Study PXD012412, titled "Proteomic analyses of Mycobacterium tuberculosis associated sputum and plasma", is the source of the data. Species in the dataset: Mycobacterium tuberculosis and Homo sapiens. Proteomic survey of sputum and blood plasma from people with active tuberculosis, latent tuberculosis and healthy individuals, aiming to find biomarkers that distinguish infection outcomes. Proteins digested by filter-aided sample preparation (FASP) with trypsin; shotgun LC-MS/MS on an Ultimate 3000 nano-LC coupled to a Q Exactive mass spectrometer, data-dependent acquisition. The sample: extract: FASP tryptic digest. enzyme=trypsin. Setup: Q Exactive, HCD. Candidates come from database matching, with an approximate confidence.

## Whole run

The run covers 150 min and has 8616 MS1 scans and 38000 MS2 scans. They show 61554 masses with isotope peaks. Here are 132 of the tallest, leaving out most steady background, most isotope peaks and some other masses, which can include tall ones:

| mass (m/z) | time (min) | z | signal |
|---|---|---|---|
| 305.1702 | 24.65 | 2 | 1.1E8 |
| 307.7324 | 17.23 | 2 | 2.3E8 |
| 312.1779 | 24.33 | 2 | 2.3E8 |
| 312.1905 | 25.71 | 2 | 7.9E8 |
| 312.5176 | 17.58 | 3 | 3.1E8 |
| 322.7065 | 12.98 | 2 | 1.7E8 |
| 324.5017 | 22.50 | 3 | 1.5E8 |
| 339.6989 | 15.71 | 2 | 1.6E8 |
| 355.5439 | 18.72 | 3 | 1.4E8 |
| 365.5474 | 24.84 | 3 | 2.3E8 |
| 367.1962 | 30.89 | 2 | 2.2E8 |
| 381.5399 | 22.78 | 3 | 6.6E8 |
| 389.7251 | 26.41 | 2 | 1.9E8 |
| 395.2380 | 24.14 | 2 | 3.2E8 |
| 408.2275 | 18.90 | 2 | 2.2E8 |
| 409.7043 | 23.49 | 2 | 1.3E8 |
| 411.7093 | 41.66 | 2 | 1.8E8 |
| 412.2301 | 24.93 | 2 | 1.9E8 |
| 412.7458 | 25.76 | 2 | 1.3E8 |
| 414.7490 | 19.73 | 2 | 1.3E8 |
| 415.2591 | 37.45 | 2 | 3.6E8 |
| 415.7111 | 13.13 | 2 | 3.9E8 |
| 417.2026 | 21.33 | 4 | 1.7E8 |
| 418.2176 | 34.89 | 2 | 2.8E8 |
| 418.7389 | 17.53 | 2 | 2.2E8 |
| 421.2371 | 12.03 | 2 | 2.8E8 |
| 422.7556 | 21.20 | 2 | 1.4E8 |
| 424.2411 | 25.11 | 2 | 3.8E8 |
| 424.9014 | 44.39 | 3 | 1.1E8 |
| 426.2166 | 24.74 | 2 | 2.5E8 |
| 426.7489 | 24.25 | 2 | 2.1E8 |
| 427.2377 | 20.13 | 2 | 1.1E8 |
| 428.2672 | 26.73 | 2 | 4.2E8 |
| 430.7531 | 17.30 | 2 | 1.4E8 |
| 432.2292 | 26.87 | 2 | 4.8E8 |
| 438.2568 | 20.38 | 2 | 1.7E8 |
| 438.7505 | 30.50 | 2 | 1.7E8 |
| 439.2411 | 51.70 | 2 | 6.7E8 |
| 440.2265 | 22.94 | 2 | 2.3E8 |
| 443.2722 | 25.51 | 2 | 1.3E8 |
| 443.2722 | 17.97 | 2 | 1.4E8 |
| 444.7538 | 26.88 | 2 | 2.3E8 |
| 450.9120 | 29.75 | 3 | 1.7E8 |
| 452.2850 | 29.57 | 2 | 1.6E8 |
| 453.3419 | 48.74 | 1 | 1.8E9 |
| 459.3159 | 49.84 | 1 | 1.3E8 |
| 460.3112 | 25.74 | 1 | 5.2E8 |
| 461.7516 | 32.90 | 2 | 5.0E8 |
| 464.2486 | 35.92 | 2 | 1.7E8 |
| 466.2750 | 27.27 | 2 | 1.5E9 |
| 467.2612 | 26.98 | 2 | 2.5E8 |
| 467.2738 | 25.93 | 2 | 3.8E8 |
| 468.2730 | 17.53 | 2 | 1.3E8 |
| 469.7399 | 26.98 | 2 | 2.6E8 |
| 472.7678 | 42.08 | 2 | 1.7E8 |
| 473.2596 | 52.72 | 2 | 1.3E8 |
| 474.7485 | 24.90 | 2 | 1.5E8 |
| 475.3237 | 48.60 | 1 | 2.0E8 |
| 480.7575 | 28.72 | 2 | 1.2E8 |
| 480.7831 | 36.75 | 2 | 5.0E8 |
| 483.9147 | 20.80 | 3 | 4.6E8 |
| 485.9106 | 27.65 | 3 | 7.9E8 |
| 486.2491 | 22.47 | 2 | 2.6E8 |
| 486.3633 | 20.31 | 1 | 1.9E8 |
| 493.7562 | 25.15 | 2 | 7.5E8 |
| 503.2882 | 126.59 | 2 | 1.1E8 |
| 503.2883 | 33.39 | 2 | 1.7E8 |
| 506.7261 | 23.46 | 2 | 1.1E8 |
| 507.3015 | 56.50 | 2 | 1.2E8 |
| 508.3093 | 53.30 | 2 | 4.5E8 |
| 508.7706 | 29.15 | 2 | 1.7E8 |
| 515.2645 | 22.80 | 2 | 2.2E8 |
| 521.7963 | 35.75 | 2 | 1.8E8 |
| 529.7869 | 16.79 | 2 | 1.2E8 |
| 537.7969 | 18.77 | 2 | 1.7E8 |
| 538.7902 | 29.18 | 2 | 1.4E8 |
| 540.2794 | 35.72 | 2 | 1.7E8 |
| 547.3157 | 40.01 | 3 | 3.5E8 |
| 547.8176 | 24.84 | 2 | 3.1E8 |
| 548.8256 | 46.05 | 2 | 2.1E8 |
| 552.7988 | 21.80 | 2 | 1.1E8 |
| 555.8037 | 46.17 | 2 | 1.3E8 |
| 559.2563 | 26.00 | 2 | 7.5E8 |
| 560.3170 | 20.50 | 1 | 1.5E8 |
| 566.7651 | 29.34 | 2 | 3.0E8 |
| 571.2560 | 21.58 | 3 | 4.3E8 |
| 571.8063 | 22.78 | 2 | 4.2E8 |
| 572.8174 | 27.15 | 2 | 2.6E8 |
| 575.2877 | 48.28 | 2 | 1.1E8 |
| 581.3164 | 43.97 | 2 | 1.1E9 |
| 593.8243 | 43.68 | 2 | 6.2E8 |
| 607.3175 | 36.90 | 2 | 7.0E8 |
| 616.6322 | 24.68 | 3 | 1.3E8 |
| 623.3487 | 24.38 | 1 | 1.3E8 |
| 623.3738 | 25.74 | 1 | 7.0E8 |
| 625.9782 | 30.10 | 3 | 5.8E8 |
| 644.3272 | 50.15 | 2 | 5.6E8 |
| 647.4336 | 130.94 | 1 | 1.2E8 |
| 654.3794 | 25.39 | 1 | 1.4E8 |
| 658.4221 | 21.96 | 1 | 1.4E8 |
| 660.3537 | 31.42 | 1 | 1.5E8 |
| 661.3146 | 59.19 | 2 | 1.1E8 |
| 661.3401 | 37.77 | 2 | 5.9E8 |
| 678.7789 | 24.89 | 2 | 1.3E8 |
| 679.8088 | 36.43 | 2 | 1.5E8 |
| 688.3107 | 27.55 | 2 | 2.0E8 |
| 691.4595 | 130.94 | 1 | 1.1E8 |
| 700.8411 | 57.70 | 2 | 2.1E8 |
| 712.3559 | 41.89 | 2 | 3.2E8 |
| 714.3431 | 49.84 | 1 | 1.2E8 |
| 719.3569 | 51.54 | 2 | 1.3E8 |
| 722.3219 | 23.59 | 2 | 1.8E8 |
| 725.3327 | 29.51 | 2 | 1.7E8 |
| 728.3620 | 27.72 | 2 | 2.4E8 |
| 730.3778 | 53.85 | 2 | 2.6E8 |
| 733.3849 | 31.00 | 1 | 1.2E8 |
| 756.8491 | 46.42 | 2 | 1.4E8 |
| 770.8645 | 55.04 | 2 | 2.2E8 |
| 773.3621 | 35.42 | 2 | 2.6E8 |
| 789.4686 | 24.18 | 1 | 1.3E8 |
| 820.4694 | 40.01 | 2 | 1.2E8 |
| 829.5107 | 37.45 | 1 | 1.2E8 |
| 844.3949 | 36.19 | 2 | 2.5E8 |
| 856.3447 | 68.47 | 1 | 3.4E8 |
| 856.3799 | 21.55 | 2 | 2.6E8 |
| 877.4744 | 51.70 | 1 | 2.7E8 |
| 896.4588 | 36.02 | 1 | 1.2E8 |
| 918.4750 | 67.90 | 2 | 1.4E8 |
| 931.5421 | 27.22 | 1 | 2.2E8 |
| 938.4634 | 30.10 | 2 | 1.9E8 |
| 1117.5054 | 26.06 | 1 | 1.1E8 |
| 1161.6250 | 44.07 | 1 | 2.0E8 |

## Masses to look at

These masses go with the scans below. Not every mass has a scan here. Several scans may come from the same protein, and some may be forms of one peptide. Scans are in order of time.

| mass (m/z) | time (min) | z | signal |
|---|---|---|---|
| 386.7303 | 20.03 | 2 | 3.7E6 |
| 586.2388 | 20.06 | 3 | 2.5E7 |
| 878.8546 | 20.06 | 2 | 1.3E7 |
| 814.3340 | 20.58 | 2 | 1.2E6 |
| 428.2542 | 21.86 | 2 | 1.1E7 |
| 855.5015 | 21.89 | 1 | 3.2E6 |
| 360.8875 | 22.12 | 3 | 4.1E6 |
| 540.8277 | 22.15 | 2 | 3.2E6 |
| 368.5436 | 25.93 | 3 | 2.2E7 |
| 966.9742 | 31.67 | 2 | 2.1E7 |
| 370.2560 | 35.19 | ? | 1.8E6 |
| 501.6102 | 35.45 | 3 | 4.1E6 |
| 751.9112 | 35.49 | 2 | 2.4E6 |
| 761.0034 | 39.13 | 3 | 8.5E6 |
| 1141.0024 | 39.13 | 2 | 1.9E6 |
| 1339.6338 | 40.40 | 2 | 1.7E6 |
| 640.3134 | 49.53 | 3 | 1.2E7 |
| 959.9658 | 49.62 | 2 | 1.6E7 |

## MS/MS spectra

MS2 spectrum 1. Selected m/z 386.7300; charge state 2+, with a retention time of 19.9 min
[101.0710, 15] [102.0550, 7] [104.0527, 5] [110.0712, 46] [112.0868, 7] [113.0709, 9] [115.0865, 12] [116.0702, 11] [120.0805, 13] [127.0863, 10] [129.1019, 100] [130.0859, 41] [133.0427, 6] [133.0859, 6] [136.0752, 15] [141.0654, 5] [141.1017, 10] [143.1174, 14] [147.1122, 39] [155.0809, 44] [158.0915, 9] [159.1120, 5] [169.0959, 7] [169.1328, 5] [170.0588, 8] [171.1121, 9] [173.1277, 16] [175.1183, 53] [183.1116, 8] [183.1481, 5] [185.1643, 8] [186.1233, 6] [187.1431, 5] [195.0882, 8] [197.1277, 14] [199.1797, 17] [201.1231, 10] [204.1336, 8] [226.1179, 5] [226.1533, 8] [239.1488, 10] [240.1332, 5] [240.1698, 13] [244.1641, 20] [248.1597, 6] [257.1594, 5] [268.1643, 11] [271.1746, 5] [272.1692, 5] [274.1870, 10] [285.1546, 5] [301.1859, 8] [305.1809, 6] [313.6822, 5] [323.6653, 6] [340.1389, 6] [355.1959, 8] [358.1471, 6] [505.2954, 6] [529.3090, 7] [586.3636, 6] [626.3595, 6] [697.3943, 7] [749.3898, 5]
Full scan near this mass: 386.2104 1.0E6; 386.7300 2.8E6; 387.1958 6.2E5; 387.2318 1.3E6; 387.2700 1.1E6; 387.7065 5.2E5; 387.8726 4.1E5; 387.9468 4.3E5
Labelled peaks: none made
Possible peptides: unidentified

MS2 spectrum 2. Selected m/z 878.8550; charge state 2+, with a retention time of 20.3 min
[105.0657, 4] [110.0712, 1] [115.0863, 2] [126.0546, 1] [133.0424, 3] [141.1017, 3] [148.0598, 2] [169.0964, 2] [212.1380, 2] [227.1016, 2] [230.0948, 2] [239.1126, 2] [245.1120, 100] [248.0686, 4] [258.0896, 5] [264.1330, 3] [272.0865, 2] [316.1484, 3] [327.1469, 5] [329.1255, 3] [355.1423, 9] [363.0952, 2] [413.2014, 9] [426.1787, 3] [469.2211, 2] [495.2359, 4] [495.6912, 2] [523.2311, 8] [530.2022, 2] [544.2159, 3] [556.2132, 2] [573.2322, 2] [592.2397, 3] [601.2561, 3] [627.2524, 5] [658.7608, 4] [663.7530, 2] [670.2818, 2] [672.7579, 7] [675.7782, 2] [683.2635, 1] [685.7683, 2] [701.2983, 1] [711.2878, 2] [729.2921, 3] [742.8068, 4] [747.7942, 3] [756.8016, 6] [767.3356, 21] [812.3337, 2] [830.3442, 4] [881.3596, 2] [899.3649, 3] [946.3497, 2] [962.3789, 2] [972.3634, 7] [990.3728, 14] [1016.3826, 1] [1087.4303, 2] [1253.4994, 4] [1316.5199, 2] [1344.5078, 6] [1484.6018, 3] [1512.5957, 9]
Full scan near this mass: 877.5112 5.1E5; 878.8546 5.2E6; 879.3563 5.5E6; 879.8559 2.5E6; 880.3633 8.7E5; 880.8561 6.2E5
Labelled peaks:
m/z 148.0598: y1
m/z 245.1120: y2
m/z 316.1484: y3
m/z 413.2014: y4
m/z 573.2322: y5
m/z 670.2818: y6
m/z 767.3356: y7
m/z 248.0686: b2
m/z 363.0952: b3
m/z 592.2397: b5
m/z 729.2921: b6
m/z 830.3442: b7
m/z 990.3728: b8
m/z 495.6912: b8++
m/z 1087.4303: b9
m/z 544.2159: b9++
m/z 1344.5078: b11
m/z 672.7579: b11++
m/z 1512.5957: b13
m/z 756.8016: b13++
m/z 227.1016: y2-H2O
m/z 711.2878: b6-H2O
m/z 812.3337: b7-H2O
m/z 972.3634: b8-H2O
m/z 663.7530: b11-H2O++
m/z 747.7942: b13-H2O++
m/z 701.2983: a6
m/z 962.3789: a8
m/z 1316.5199: a11
m/z 1484.6018: a13
m/z 141.1017: int. PA-CO
m/z 169.0964: int. PA
m/z 230.0948: int. C[+57.0215]P-CO
m/z 239.1126: int. TH
m/z 258.0896: int. C[+57.0215]P
m/z 329.1255: int. C[+57.0215]PA
m/z 355.1423: int. C[+57.0215]PP
m/z 426.1787: int. PC[+57.0215]PA
m/z 523.2311: int. PPC[+57.0215]PA
m/z 110.0712: H immonium
m/z 133.0424: C(cam) immonium
Possible peptides:
1. SC[+57.0215]DKTHTC[+57.0215]PPC[+57.0215]PAPE | 99%

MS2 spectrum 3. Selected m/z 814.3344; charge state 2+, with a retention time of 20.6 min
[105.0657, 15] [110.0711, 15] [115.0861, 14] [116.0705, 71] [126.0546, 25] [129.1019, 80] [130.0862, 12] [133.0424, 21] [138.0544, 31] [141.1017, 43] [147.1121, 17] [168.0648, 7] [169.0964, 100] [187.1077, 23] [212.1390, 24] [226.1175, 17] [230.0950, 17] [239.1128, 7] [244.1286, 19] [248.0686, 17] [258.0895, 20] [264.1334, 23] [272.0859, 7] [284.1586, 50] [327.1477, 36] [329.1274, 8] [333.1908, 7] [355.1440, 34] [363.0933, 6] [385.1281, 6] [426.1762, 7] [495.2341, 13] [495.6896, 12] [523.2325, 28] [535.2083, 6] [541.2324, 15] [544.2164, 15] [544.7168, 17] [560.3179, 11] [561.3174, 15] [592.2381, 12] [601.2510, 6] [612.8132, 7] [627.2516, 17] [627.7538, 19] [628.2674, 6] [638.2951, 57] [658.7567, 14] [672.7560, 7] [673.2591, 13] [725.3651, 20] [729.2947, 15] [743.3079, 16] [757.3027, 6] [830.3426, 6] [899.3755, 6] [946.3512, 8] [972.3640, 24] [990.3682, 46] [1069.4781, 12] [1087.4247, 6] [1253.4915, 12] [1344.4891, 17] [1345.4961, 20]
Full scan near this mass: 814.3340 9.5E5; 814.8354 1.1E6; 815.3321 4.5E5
Compared with scan 2, the neutral mass is about 129.04 Da lighter. The peaks in common include scan 2's b6, b7, b8, b8++, b9, b9++, b11 and b11++. Moved by the same mass: that scan's y2 to 116.0705 (y1 here), y3 to 187.1077 (y2 here), y4 to 284.1586 (y3 here), y7 to 638.2951 (y6 here).
Labelled peaks:
m/z 116.0705: y1
m/z 187.1077: y2
m/z 284.1586: y3
m/z 638.2951: y6
m/z 899.3755: y8
m/z 248.0686: b2
m/z 363.0933: b3
m/z 592.2381: b5
m/z 729.2947: b6
m/z 830.3426: b7
m/z 990.3682: b8
m/z 495.6896: b8++
m/z 1087.4247: b9
m/z 544.2164: b9++
m/z 1344.4891: b11
m/z 672.7560: b11++
m/z 169.0964: y2-H2O
m/z 426.1762: y4-H2O
m/z 972.3640: b8-H2O
m/z 535.2083: b9-H2O++
m/z 329.1274: int. C[+57.0215]PA
m/z 355.1440: int. C[+57.0215]PP
m/z 523.2325: int. PPC[+57.0215]PA
m/z 110.0711: H immonium
m/z 133.0424: C(cam) immonium
m/z 544.7168: b9++ M+1
m/z 1345.4961: b11 M+1
Possible peptides:
1. SC[+57.0215]DKTHTC[+57.0215]PPC[+57.0215]PAP | 99%

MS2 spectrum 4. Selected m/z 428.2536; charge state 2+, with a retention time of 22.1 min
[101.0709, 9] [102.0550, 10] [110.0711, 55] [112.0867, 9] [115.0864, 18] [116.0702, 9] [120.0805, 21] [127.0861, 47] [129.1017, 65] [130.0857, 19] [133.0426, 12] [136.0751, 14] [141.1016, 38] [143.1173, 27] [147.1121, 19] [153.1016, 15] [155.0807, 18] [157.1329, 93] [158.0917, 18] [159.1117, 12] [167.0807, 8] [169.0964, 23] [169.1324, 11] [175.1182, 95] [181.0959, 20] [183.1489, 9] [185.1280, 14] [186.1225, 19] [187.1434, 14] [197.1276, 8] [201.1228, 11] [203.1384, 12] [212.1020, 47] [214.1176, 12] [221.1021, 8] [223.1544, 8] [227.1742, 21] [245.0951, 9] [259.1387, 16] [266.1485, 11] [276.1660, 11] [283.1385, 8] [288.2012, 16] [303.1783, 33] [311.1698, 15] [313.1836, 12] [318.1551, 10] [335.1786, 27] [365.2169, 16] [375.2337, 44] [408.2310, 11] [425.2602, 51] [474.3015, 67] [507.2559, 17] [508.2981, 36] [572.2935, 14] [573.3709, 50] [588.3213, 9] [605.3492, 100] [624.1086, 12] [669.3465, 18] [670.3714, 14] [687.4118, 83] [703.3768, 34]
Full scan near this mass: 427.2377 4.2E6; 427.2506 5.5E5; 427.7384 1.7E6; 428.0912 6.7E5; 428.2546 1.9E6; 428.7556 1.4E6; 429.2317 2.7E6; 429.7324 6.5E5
Labelled peaks:
m/z 175.1182: y1
m/z 276.1660: y2
m/z 375.2337: y3
m/z 474.3015: y4
m/z 573.3709: y5
m/z 687.4118: y6
m/z 169.0964: b2
m/z 283.1385: b3
m/z 158.0917: y1-NH3
m/z 259.1387: y2-NH3
m/z 141.1016: a2
m/z 311.1698: int. PNV
m/z 313.1836: int. NVV
m/z 112.0867: R-NH3 immonium
Possible peptides:
1. APNVVVTR | 99%

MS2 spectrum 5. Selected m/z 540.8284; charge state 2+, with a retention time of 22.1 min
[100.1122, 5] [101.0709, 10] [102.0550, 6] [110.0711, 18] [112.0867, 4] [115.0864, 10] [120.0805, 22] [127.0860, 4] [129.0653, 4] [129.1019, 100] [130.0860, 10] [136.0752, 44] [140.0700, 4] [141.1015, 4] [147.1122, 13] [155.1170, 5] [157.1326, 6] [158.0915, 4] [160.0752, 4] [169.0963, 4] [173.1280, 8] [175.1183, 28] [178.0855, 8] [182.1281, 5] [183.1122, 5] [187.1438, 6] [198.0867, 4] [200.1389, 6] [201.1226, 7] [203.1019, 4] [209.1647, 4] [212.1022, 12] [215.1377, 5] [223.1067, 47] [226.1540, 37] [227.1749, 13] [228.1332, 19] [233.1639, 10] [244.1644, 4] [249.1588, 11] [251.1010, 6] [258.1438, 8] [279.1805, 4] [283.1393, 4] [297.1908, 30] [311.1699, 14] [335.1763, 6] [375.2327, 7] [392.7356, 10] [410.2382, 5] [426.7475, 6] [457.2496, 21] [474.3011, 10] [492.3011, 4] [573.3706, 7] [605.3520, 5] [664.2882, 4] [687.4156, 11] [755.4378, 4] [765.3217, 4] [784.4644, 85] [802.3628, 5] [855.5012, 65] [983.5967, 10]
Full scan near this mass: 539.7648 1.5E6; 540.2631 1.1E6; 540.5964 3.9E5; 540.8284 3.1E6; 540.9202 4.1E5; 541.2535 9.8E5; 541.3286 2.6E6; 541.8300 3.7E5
Relative to scan 4, the neutral mass is about 225.15 Da heavier. The peaks in common include that scan's y1, y3, y4, y5 and y6.
Labelled peaks:
m/z 175.1183: y1
m/z 375.2327: y3
m/z 474.3011: y4
m/z 573.3706: y5
m/z 687.4156: y6
m/z 784.4644: y7
m/z 392.7356: y7++
m/z 855.5012: y8
m/z 983.5967: y9
m/z 492.3011: y9++
m/z 226.1540: b2
m/z 297.1908: b3
m/z 158.0915: y1-NH3
m/z 279.1805: b3-H2O
m/z 283.1393: int. APN
m/z 311.1699: int. PNV
m/z 410.2382: int. PNVV
m/z 112.0867: R-NH3 immonium
Possible peptides:
1. PKAPNVVVTR | 99%

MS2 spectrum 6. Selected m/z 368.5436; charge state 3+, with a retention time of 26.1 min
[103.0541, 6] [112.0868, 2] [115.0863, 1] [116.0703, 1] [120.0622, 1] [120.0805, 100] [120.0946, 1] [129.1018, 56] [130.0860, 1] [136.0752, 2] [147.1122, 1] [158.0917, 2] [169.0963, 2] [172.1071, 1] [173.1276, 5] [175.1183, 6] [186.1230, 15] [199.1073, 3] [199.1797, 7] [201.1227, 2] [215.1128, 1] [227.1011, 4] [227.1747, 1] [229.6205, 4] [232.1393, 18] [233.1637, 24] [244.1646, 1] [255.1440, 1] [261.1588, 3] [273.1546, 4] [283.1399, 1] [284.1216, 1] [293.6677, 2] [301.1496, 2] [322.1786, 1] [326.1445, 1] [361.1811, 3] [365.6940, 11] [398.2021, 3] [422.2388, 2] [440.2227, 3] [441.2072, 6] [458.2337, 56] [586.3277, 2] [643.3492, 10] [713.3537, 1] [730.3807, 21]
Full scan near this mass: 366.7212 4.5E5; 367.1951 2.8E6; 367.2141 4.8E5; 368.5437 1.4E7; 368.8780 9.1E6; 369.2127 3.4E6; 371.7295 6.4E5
Labelled peaks: none made
Possible peptides: unassigned

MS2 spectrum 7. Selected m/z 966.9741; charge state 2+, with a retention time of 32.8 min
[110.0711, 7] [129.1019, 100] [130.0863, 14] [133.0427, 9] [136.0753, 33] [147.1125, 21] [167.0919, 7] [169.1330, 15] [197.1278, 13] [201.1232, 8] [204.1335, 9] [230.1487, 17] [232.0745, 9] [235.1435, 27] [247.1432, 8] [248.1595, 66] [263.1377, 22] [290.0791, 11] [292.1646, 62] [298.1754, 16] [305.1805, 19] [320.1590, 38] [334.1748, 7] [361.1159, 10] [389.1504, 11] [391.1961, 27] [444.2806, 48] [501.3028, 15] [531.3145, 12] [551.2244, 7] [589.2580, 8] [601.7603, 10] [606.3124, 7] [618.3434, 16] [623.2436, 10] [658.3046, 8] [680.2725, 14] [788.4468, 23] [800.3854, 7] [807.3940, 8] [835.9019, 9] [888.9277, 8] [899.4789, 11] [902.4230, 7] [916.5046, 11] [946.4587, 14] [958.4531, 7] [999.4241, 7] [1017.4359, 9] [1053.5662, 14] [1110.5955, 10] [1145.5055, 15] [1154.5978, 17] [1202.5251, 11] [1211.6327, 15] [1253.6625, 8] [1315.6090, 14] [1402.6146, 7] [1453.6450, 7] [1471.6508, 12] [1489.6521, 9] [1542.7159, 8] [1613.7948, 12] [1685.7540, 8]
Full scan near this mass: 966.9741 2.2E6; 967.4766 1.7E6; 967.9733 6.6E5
Labelled peaks:
m/z 147.1125: y1
m/z 248.1595: y2
m/z 444.2806: y4
m/z 531.3145: y5
m/z 618.3434: y6
m/z 788.4468: y8
m/z 916.5046: y9
m/z 1053.5662: y10
m/z 1154.5978: y11
m/z 1253.6625: y12
m/z 1613.7948: y15
m/z 807.3940: y15++
m/z 888.9277: y16++
m/z 320.1590: b2
m/z 391.1961: b3
m/z 551.2244: b4
m/z 680.2725: b5
m/z 1017.4359: b8
m/z 1145.5055: b9
m/z 1202.5251: b10
m/z 601.7603: b10++
m/z 1315.6090: b11
m/z 658.3046: b11++
m/z 1402.6146: b12
m/z 1489.6521: b13
m/z 130.0863: y1-NH3
m/z 230.1487: y2-H2O
m/z 899.4789: y9-NH3
m/z 999.4241: b8-H2O
m/z 1471.6508: b13-H2O
m/z 129.1019: a1
m/z 292.1646: a2
m/z 958.4531: precursor-NH3++
m/z 169.1330: int. PV-CO
m/z 197.1278: int. PV
m/z 201.1232: int. VT
m/z 232.0745: int. AC[+57.0215]
m/z 290.0791: int. C[+57.0215]E
m/z 298.1754: int. PVT
m/z 361.1159: int. AC[+57.0215]E
m/z 389.1504: int. C[+57.0215]EV
m/z 110.0711: H immonium
m/z 133.0427: C(cam) immonium
m/z 136.0753: Y immonium
Possible peptides:
1. [+57.0215]-VYAC[+57.0215]EVTHQGLSSPVTK | 60%

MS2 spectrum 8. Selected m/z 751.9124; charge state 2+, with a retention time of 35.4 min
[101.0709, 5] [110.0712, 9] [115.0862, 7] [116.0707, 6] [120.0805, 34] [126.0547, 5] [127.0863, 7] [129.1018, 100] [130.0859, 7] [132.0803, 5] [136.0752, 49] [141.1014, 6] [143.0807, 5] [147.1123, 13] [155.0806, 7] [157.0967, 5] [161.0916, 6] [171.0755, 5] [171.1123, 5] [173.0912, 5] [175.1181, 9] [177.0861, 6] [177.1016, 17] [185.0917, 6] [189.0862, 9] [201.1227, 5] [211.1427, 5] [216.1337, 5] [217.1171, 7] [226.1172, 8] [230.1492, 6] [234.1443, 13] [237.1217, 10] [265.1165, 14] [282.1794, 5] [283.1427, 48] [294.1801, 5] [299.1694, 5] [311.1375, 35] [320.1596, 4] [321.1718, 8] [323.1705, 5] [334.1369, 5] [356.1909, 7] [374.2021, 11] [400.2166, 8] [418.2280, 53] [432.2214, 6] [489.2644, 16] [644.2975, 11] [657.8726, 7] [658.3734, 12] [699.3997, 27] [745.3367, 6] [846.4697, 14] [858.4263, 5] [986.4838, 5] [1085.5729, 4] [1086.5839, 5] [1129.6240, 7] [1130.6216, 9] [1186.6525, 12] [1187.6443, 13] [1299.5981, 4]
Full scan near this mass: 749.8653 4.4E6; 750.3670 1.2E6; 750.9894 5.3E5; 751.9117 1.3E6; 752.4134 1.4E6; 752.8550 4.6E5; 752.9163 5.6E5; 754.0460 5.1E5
Labelled peaks:
m/z 147.1123: y1
m/z 234.1443: y2
m/z 321.1718: y3
m/z 418.2280: y4
m/z 489.2644: y5
m/z 699.3997: y7
m/z 846.4697: y8
m/z 1129.6240: y11
m/z 1186.6525: y12
m/z 657.8726: y13++
m/z 189.0862: b2
m/z 374.2021: b4
m/z 129.1018: y1-H2O
m/z 130.0859: y1-NH3
m/z 216.1337: y2-H2O
m/z 217.1171: y2-NH3
m/z 400.2166: y4-H2O
m/z 171.0755: b2-H2O
m/z 299.1694: b3-H2O
m/z 356.1909: b4-H2O
m/z 161.0916: a2
m/z 282.1794: int. PLA
m/z 120.0805: F immonium
m/z 1130.6216: y11 M+1
Possible peptides:
1. STKGPSVFPLAPSSK | 99%

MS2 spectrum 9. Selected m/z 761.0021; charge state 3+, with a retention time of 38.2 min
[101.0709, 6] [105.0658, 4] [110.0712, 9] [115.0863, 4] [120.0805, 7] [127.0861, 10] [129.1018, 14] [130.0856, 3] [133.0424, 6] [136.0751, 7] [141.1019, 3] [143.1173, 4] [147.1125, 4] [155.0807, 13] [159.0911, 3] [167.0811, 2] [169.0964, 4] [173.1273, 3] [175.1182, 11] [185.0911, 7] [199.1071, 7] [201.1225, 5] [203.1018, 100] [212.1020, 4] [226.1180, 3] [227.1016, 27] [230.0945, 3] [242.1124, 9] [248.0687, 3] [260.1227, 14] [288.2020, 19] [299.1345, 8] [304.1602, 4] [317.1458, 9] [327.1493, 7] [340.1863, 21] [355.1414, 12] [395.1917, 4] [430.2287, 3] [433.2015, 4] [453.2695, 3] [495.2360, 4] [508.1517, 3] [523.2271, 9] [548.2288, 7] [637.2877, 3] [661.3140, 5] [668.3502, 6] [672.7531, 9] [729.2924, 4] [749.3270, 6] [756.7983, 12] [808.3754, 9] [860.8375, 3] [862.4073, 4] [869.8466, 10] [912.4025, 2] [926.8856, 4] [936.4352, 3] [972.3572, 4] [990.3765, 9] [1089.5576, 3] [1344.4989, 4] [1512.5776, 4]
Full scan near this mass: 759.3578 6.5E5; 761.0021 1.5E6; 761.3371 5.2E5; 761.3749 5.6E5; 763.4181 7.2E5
Relative to scan 2, this peptide measures about 524.29 Da heavier. The peaks in common include that scan's b2, b6, b8, b11, b11++, b13 and b13++.
Labelled peaks:
m/z 203.1018: y2
m/z 260.1227: y3
m/z 317.1458: y4
m/z 430.2287: y5
m/z 248.0687: b2
m/z 729.2924: b6
m/z 990.3765: b8
m/z 1344.4989: b11
m/z 672.7531: b11++
m/z 1512.5776: b13
m/z 756.7983: b13++
m/z 869.8466: b15++
m/z 185.0911: y2-H2O
m/z 242.1124: y3-H2O
m/z 299.1345: y4-H2O
m/z 972.3572: b8-H2O
m/z 860.8375: b15-H2O++
m/z 127.0861: int. GP-CO
m/z 141.1019: int. PA-CO
m/z 155.0807: int. GP
m/z 169.0964: int. PA
m/z 199.1071: int. PE-CO
m/z 212.1020: int. GGP
m/z 227.1016: int. PE
m/z 340.1863: int. PEL
m/z 355.1414: int. C[+57.0215]PP
m/z 395.1917: int. PAPE
m/z 453.2695: int. PELL
m/z 523.2271: int. PPC[+57.0215]PA
m/z 110.0712: H immonium
m/z 133.0424: C(cam) immonium
Possible peptides:
1. SC[+57.0215]DKTHTC[+57.0215]PPC[+57.0215]PAPELLGGPS | 99%

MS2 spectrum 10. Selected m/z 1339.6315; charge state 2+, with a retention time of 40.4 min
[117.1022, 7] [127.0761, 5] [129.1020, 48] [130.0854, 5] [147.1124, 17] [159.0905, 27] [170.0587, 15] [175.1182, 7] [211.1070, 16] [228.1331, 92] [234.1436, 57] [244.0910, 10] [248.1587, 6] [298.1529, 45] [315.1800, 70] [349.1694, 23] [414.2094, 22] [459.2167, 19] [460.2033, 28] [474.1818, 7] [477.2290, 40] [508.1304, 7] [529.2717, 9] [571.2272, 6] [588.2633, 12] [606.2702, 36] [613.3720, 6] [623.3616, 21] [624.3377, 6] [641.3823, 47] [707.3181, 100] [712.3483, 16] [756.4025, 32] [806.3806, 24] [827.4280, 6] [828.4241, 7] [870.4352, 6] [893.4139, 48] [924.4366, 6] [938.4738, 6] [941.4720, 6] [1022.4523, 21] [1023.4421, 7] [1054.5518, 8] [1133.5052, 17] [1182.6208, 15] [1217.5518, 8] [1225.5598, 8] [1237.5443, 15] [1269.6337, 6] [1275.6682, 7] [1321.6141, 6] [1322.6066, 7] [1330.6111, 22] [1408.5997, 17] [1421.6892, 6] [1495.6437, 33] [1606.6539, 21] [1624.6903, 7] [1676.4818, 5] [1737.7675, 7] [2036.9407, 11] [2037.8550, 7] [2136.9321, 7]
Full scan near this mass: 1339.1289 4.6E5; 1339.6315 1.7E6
Labelled peaks:
m/z 147.1124: y1
m/z 234.1436: y2
m/z 349.1694: y3
m/z 477.2290: y4
m/z 606.2702: y5
m/z 707.3181: y6
m/z 806.3806: y7
m/z 893.4139: y8
m/z 1022.4523: y9
m/z 1237.5443: y11
m/z 1408.5997: y13
m/z 1495.6437: y14
m/z 2036.9407: y19
m/z 1225.5598: y22++
m/z 228.1331: b2
m/z 414.2094: b3
m/z 641.3823: b5
m/z 756.4025: b6
m/z 870.4352: b7
m/z 941.4720: b8
m/z 1054.5518: b9
m/z 1182.6208: b10
m/z 1269.6337: b11
m/z 828.4241: b15++
m/z 129.1020: y1-H2O
m/z 130.0854: y1-NH3
m/z 459.2167: y4-H2O
m/z 460.2033: y4-NH3
m/z 588.2633: y5-H2O
m/z 1133.5052: y10-NH3
m/z 1606.6539: y15-NH3
m/z 211.1070: b2-NH3
m/z 623.3616: b5-H2O
m/z 624.3377: b5-NH3
m/z 924.4366: b8-NH3
m/z 712.3483: b13-NH3++
m/z 1330.6111: precursor-NH3++
m/z 244.0910: int. QD
m/z 315.1800: int. WK
m/z 474.1818: int. TEQD
m/z 529.2717: int. WKVD
m/z 159.0905: W immonium
Possible peptides:
1. VQWKVDNALQSGNSQESVTEQDSK at M+1 | 80%
2. VQWKVDNALQ[+0.9840]SGNSQESVTEQDSK | 5%
The extra dalton could be deamidation or an isotope peak.

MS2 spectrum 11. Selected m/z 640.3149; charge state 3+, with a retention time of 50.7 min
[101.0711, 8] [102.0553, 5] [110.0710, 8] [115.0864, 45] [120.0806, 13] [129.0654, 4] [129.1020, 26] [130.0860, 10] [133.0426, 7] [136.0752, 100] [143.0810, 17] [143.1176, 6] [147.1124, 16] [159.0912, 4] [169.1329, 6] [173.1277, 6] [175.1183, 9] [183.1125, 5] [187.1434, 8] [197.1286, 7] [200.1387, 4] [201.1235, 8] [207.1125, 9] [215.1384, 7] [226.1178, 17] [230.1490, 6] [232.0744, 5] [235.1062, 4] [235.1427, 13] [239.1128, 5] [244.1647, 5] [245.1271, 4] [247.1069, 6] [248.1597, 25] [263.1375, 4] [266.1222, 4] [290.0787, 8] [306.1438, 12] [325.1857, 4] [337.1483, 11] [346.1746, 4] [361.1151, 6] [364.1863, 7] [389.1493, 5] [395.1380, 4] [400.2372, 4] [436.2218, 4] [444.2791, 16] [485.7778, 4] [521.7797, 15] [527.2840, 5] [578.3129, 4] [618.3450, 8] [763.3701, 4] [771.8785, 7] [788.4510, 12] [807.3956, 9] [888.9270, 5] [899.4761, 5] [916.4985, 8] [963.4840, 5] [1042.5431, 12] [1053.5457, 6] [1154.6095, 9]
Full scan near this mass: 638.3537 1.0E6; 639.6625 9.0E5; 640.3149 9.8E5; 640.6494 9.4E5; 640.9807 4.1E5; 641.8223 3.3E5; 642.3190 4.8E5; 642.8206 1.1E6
Labelled peaks:
m/z 147.1124: y1
m/z 248.1597: y2
m/z 444.2791: y4
m/z 618.3450: y6
m/z 788.4510: y8
m/z 916.4985: y9
m/z 527.2840: y10++
m/z 1154.6095: y11
m/z 771.8785: y14++
m/z 807.3956: y15++
m/z 888.9270: y16++
m/z 143.0810: b1
m/z 306.1438: b2
m/z 129.1020: y1-H2O
m/z 130.0860: y1-NH3
m/z 230.1490: y2-H2O
m/z 899.4761: y9-NH3
m/z 763.3701: y14-NH3++
m/z 115.0864: a1
m/z 169.1329: int. PV-CO
m/z 173.1277: int. VT-CO
m/z 183.1125: int. VT-H2O
m/z 197.1286: int. PV
m/z 201.1235: int. VT
m/z 207.1125: int. YA-CO
m/z 232.0744: int. AC[+57.0215]
m/z 235.1062: int. YA
m/z 239.1128: int. TH
m/z 266.1222: int. HQ
m/z 290.0787: int. C[+57.0215]E
m/z 361.1151: int. AC[+57.0215]E
m/z 389.1493: int. C[+57.0215]EV
m/z 395.1380: int. YAC[+57.0215]
m/z 101.0711: Q immonium
m/z 102.0553: E immonium
m/z 110.0710: H immonium
m/z 133.0426: C(cam) immonium
m/z 136.0752: Y immonium
Possible peptides:
1. [+43.0058]-VYAC[+57.0215]EVTHQGLSSPVTK | 85%

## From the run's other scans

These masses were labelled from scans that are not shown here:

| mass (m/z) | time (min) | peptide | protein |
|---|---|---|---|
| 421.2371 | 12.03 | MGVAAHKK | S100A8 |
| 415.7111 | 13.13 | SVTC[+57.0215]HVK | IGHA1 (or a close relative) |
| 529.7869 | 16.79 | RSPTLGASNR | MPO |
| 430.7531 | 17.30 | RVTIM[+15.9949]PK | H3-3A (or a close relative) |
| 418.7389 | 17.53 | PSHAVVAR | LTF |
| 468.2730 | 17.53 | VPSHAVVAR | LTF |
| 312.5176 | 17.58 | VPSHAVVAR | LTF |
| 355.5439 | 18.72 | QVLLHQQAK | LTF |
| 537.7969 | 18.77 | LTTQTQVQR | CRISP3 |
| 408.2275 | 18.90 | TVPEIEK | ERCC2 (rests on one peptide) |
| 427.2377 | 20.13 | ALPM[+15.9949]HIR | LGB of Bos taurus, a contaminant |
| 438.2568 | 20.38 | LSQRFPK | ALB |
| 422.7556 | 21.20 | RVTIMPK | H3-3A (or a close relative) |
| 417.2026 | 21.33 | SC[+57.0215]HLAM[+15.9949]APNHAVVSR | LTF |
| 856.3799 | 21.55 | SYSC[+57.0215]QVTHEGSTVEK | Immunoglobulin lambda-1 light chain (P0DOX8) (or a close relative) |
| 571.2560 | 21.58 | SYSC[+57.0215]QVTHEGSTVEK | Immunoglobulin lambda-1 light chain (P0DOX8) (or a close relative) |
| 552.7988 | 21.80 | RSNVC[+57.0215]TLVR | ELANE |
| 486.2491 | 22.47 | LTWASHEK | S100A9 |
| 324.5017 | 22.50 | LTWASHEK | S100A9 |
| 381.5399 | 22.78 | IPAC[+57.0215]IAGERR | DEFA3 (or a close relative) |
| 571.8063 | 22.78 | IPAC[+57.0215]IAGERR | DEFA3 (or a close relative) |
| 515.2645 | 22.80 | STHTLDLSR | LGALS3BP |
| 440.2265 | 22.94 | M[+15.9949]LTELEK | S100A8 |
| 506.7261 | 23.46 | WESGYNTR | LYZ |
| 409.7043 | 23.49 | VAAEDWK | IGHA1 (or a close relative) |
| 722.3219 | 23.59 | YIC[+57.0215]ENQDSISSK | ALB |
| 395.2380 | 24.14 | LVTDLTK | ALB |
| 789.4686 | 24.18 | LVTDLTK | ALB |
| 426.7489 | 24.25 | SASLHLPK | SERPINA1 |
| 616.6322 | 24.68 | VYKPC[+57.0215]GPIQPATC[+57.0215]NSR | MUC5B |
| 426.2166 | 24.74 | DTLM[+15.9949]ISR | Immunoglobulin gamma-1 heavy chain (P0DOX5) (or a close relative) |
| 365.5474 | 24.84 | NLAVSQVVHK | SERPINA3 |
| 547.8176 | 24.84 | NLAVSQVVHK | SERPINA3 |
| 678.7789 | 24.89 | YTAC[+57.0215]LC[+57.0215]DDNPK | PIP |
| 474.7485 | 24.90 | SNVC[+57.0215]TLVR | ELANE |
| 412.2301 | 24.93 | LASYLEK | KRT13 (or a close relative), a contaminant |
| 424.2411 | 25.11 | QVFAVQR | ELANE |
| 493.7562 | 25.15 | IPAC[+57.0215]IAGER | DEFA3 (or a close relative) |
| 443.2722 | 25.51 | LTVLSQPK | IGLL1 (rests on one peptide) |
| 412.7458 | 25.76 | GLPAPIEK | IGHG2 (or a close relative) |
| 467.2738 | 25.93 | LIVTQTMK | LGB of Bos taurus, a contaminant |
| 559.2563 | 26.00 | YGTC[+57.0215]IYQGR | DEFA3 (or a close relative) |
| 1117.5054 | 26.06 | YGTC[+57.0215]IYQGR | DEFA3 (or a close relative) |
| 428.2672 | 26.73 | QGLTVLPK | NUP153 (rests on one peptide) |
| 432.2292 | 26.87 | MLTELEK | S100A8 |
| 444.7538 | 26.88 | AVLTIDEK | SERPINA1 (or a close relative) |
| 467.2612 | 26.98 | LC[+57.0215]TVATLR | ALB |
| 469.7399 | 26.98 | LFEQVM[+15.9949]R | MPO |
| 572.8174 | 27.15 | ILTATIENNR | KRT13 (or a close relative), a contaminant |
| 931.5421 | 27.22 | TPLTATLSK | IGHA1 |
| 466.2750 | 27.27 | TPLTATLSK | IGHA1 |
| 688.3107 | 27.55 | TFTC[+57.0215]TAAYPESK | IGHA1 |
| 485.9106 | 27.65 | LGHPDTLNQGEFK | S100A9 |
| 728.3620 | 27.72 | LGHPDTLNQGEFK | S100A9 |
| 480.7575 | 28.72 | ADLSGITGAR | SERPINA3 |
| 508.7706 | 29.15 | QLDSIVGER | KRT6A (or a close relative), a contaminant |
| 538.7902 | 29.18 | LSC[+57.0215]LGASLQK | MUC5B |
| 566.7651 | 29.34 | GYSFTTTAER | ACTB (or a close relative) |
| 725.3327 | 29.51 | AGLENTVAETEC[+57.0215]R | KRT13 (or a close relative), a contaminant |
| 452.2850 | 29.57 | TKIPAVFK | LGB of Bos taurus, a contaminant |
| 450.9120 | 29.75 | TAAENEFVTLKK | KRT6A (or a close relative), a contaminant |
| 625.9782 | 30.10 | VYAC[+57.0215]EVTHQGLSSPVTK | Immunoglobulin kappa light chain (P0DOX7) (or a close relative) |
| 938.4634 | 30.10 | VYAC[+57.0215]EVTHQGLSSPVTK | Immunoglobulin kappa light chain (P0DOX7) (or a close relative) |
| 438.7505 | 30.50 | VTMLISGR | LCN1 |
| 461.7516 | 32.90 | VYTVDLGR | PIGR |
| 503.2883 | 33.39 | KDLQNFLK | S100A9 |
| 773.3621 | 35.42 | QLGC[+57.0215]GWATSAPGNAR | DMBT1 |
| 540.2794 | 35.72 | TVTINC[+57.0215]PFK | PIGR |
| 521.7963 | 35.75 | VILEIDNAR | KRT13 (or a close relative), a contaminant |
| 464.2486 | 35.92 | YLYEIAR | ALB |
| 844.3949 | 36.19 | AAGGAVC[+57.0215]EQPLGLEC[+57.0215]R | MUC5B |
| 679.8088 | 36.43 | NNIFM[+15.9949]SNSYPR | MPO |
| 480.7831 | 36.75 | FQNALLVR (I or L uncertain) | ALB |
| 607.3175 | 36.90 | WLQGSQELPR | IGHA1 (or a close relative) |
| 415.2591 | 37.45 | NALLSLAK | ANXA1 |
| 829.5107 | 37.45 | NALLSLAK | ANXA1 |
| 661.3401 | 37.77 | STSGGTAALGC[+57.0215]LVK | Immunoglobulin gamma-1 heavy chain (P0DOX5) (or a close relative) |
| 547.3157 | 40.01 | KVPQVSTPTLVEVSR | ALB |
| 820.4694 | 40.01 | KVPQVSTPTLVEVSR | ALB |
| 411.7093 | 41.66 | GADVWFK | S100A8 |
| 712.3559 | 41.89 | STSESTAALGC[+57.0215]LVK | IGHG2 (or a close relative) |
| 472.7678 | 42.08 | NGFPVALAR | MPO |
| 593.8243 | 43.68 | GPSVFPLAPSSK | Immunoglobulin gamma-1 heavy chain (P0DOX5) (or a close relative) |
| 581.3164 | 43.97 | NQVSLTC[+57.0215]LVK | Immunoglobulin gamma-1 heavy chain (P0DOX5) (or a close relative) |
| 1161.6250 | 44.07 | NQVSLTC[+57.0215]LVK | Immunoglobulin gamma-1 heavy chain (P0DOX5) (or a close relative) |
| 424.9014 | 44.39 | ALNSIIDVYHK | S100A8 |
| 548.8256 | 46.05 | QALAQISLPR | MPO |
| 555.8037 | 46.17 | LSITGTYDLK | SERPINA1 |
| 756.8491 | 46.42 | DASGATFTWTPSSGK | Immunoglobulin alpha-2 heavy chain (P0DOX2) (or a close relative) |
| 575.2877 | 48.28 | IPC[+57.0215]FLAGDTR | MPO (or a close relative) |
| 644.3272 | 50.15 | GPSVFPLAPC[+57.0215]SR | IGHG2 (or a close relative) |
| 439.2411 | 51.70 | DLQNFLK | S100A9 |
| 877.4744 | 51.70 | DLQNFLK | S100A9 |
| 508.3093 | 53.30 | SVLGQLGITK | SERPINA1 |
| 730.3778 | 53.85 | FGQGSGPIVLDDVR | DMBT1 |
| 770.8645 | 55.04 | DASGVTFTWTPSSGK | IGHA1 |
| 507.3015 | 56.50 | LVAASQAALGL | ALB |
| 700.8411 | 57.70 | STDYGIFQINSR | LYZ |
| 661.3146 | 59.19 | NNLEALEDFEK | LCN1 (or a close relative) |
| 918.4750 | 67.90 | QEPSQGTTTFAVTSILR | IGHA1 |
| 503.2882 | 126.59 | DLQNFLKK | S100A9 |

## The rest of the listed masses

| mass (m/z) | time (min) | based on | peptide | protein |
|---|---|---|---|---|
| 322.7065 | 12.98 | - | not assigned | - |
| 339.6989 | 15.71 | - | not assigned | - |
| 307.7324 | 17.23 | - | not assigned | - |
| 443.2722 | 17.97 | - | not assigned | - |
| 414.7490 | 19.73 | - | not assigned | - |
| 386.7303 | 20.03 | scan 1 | not assigned | - |
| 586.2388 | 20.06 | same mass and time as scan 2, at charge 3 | SC[+57.0215]DKTHTC[+57.0215]PPC[+57.0215]PAPE | Immunoglobulin gamma-1 heavy chain (P0DOX5) (or a close relative) |
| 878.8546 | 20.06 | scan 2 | SC[+57.0215]DKTHTC[+57.0215]PPC[+57.0215]PAPE | Immunoglobulin gamma-1 heavy chain (P0DOX5) (or a close relative) |
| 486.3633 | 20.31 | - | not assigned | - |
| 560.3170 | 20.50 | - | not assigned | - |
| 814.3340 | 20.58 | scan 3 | SC[+57.0215]DKTHTC[+57.0215]PPC[+57.0215]PAP | Immunoglobulin gamma-1 heavy chain (P0DOX5) (or a close relative) |
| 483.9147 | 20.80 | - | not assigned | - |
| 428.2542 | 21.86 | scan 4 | APNVVVTR | ARHGDIB |
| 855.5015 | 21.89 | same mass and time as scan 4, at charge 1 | APNVVVTR | ARHGDIB |
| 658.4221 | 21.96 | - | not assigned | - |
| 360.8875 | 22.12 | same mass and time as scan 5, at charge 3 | PKAPNVVVTR | ARHGDIB |
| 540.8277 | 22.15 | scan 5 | PKAPNVVVTR | ARHGDIB |
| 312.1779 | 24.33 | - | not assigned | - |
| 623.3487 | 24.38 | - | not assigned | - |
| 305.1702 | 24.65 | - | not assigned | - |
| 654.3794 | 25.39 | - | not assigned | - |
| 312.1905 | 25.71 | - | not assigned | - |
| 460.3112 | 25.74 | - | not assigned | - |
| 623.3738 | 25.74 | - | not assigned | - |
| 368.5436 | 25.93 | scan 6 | not assigned | - |
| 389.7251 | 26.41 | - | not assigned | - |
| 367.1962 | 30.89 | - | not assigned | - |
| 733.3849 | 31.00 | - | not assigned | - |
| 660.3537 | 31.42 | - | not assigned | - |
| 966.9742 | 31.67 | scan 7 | [+57.0215]-VYAC[+57.0215]EVTHQGLSSPVTK (uncertain) | Immunoglobulin kappa light chain (P0DOX7) (or a close relative), if the peptide is right |
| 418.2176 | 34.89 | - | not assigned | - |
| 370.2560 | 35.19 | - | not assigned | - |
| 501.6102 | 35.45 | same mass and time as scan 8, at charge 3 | STKGPSVFPLAPSSK | Immunoglobulin gamma-1 heavy chain (P0DOX5) (or a close relative) |
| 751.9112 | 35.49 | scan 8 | STKGPSVFPLAPSSK | Immunoglobulin gamma-1 heavy chain (P0DOX5) (or a close relative) |
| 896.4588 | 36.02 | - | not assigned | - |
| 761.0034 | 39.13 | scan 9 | SC[+57.0215]DKTHTC[+57.0215]PPC[+57.0215]PAPELLGGPS | Immunoglobulin gamma-1 heavy chain (P0DOX5) (or a close relative) |
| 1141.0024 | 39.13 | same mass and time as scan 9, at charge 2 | SC[+57.0215]DKTHTC[+57.0215]PPC[+57.0215]PAPELLGGPS | Immunoglobulin gamma-1 heavy chain (P0DOX5) (or a close relative) |
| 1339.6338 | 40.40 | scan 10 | VQWKVDNALQSGNSQESVTEQDSK at M+1 (uncertain) | Immunoglobulin kappa light chain (P0DOX7) (or a close relative) |
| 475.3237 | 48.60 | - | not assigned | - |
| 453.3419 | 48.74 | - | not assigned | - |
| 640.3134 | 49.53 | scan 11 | [+43.0058]-VYAC[+57.0215]EVTHQGLSSPVTK | Immunoglobulin kappa light chain (P0DOX7) (or a close relative) |
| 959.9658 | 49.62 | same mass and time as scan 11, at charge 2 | [+43.0058]-VYAC[+57.0215]EVTHQGLSSPVTK | Immunoglobulin kappa light chain (P0DOX7) (or a close relative) |
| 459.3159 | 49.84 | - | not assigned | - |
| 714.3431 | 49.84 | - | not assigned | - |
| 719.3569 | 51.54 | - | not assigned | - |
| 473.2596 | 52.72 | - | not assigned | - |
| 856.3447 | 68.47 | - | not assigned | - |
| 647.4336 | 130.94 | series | likely a PEG-type polymer or detergent, one of a series with steps of C2H4O | - |
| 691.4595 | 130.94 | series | likely a PEG-type polymer or detergent, one of a series with steps of C2H4O | - |

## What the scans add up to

- Scans 2, 3, 8 and 9: 4 peptides of Immunoglobulin gamma-1 heavy chain (P0DOX5). These scans cover residues 121-135 and 221-241 of its 449 residues. Each could also come from a close relative.
- Scans 4 and 5: 2 peptides of Rho GDP-dissociation inhibitor 2 (ARHGDIB, P52566). These scans cover residues 62-71 of its 201 residues.
- Scans 10 and 11: 2 peptides of Immunoglobulin kappa light chain (P0DOX7). These scans cover residues 146-169 and 191-207 of its 214 residues. Each could also come from a close relative. Scan 7 may belong here too.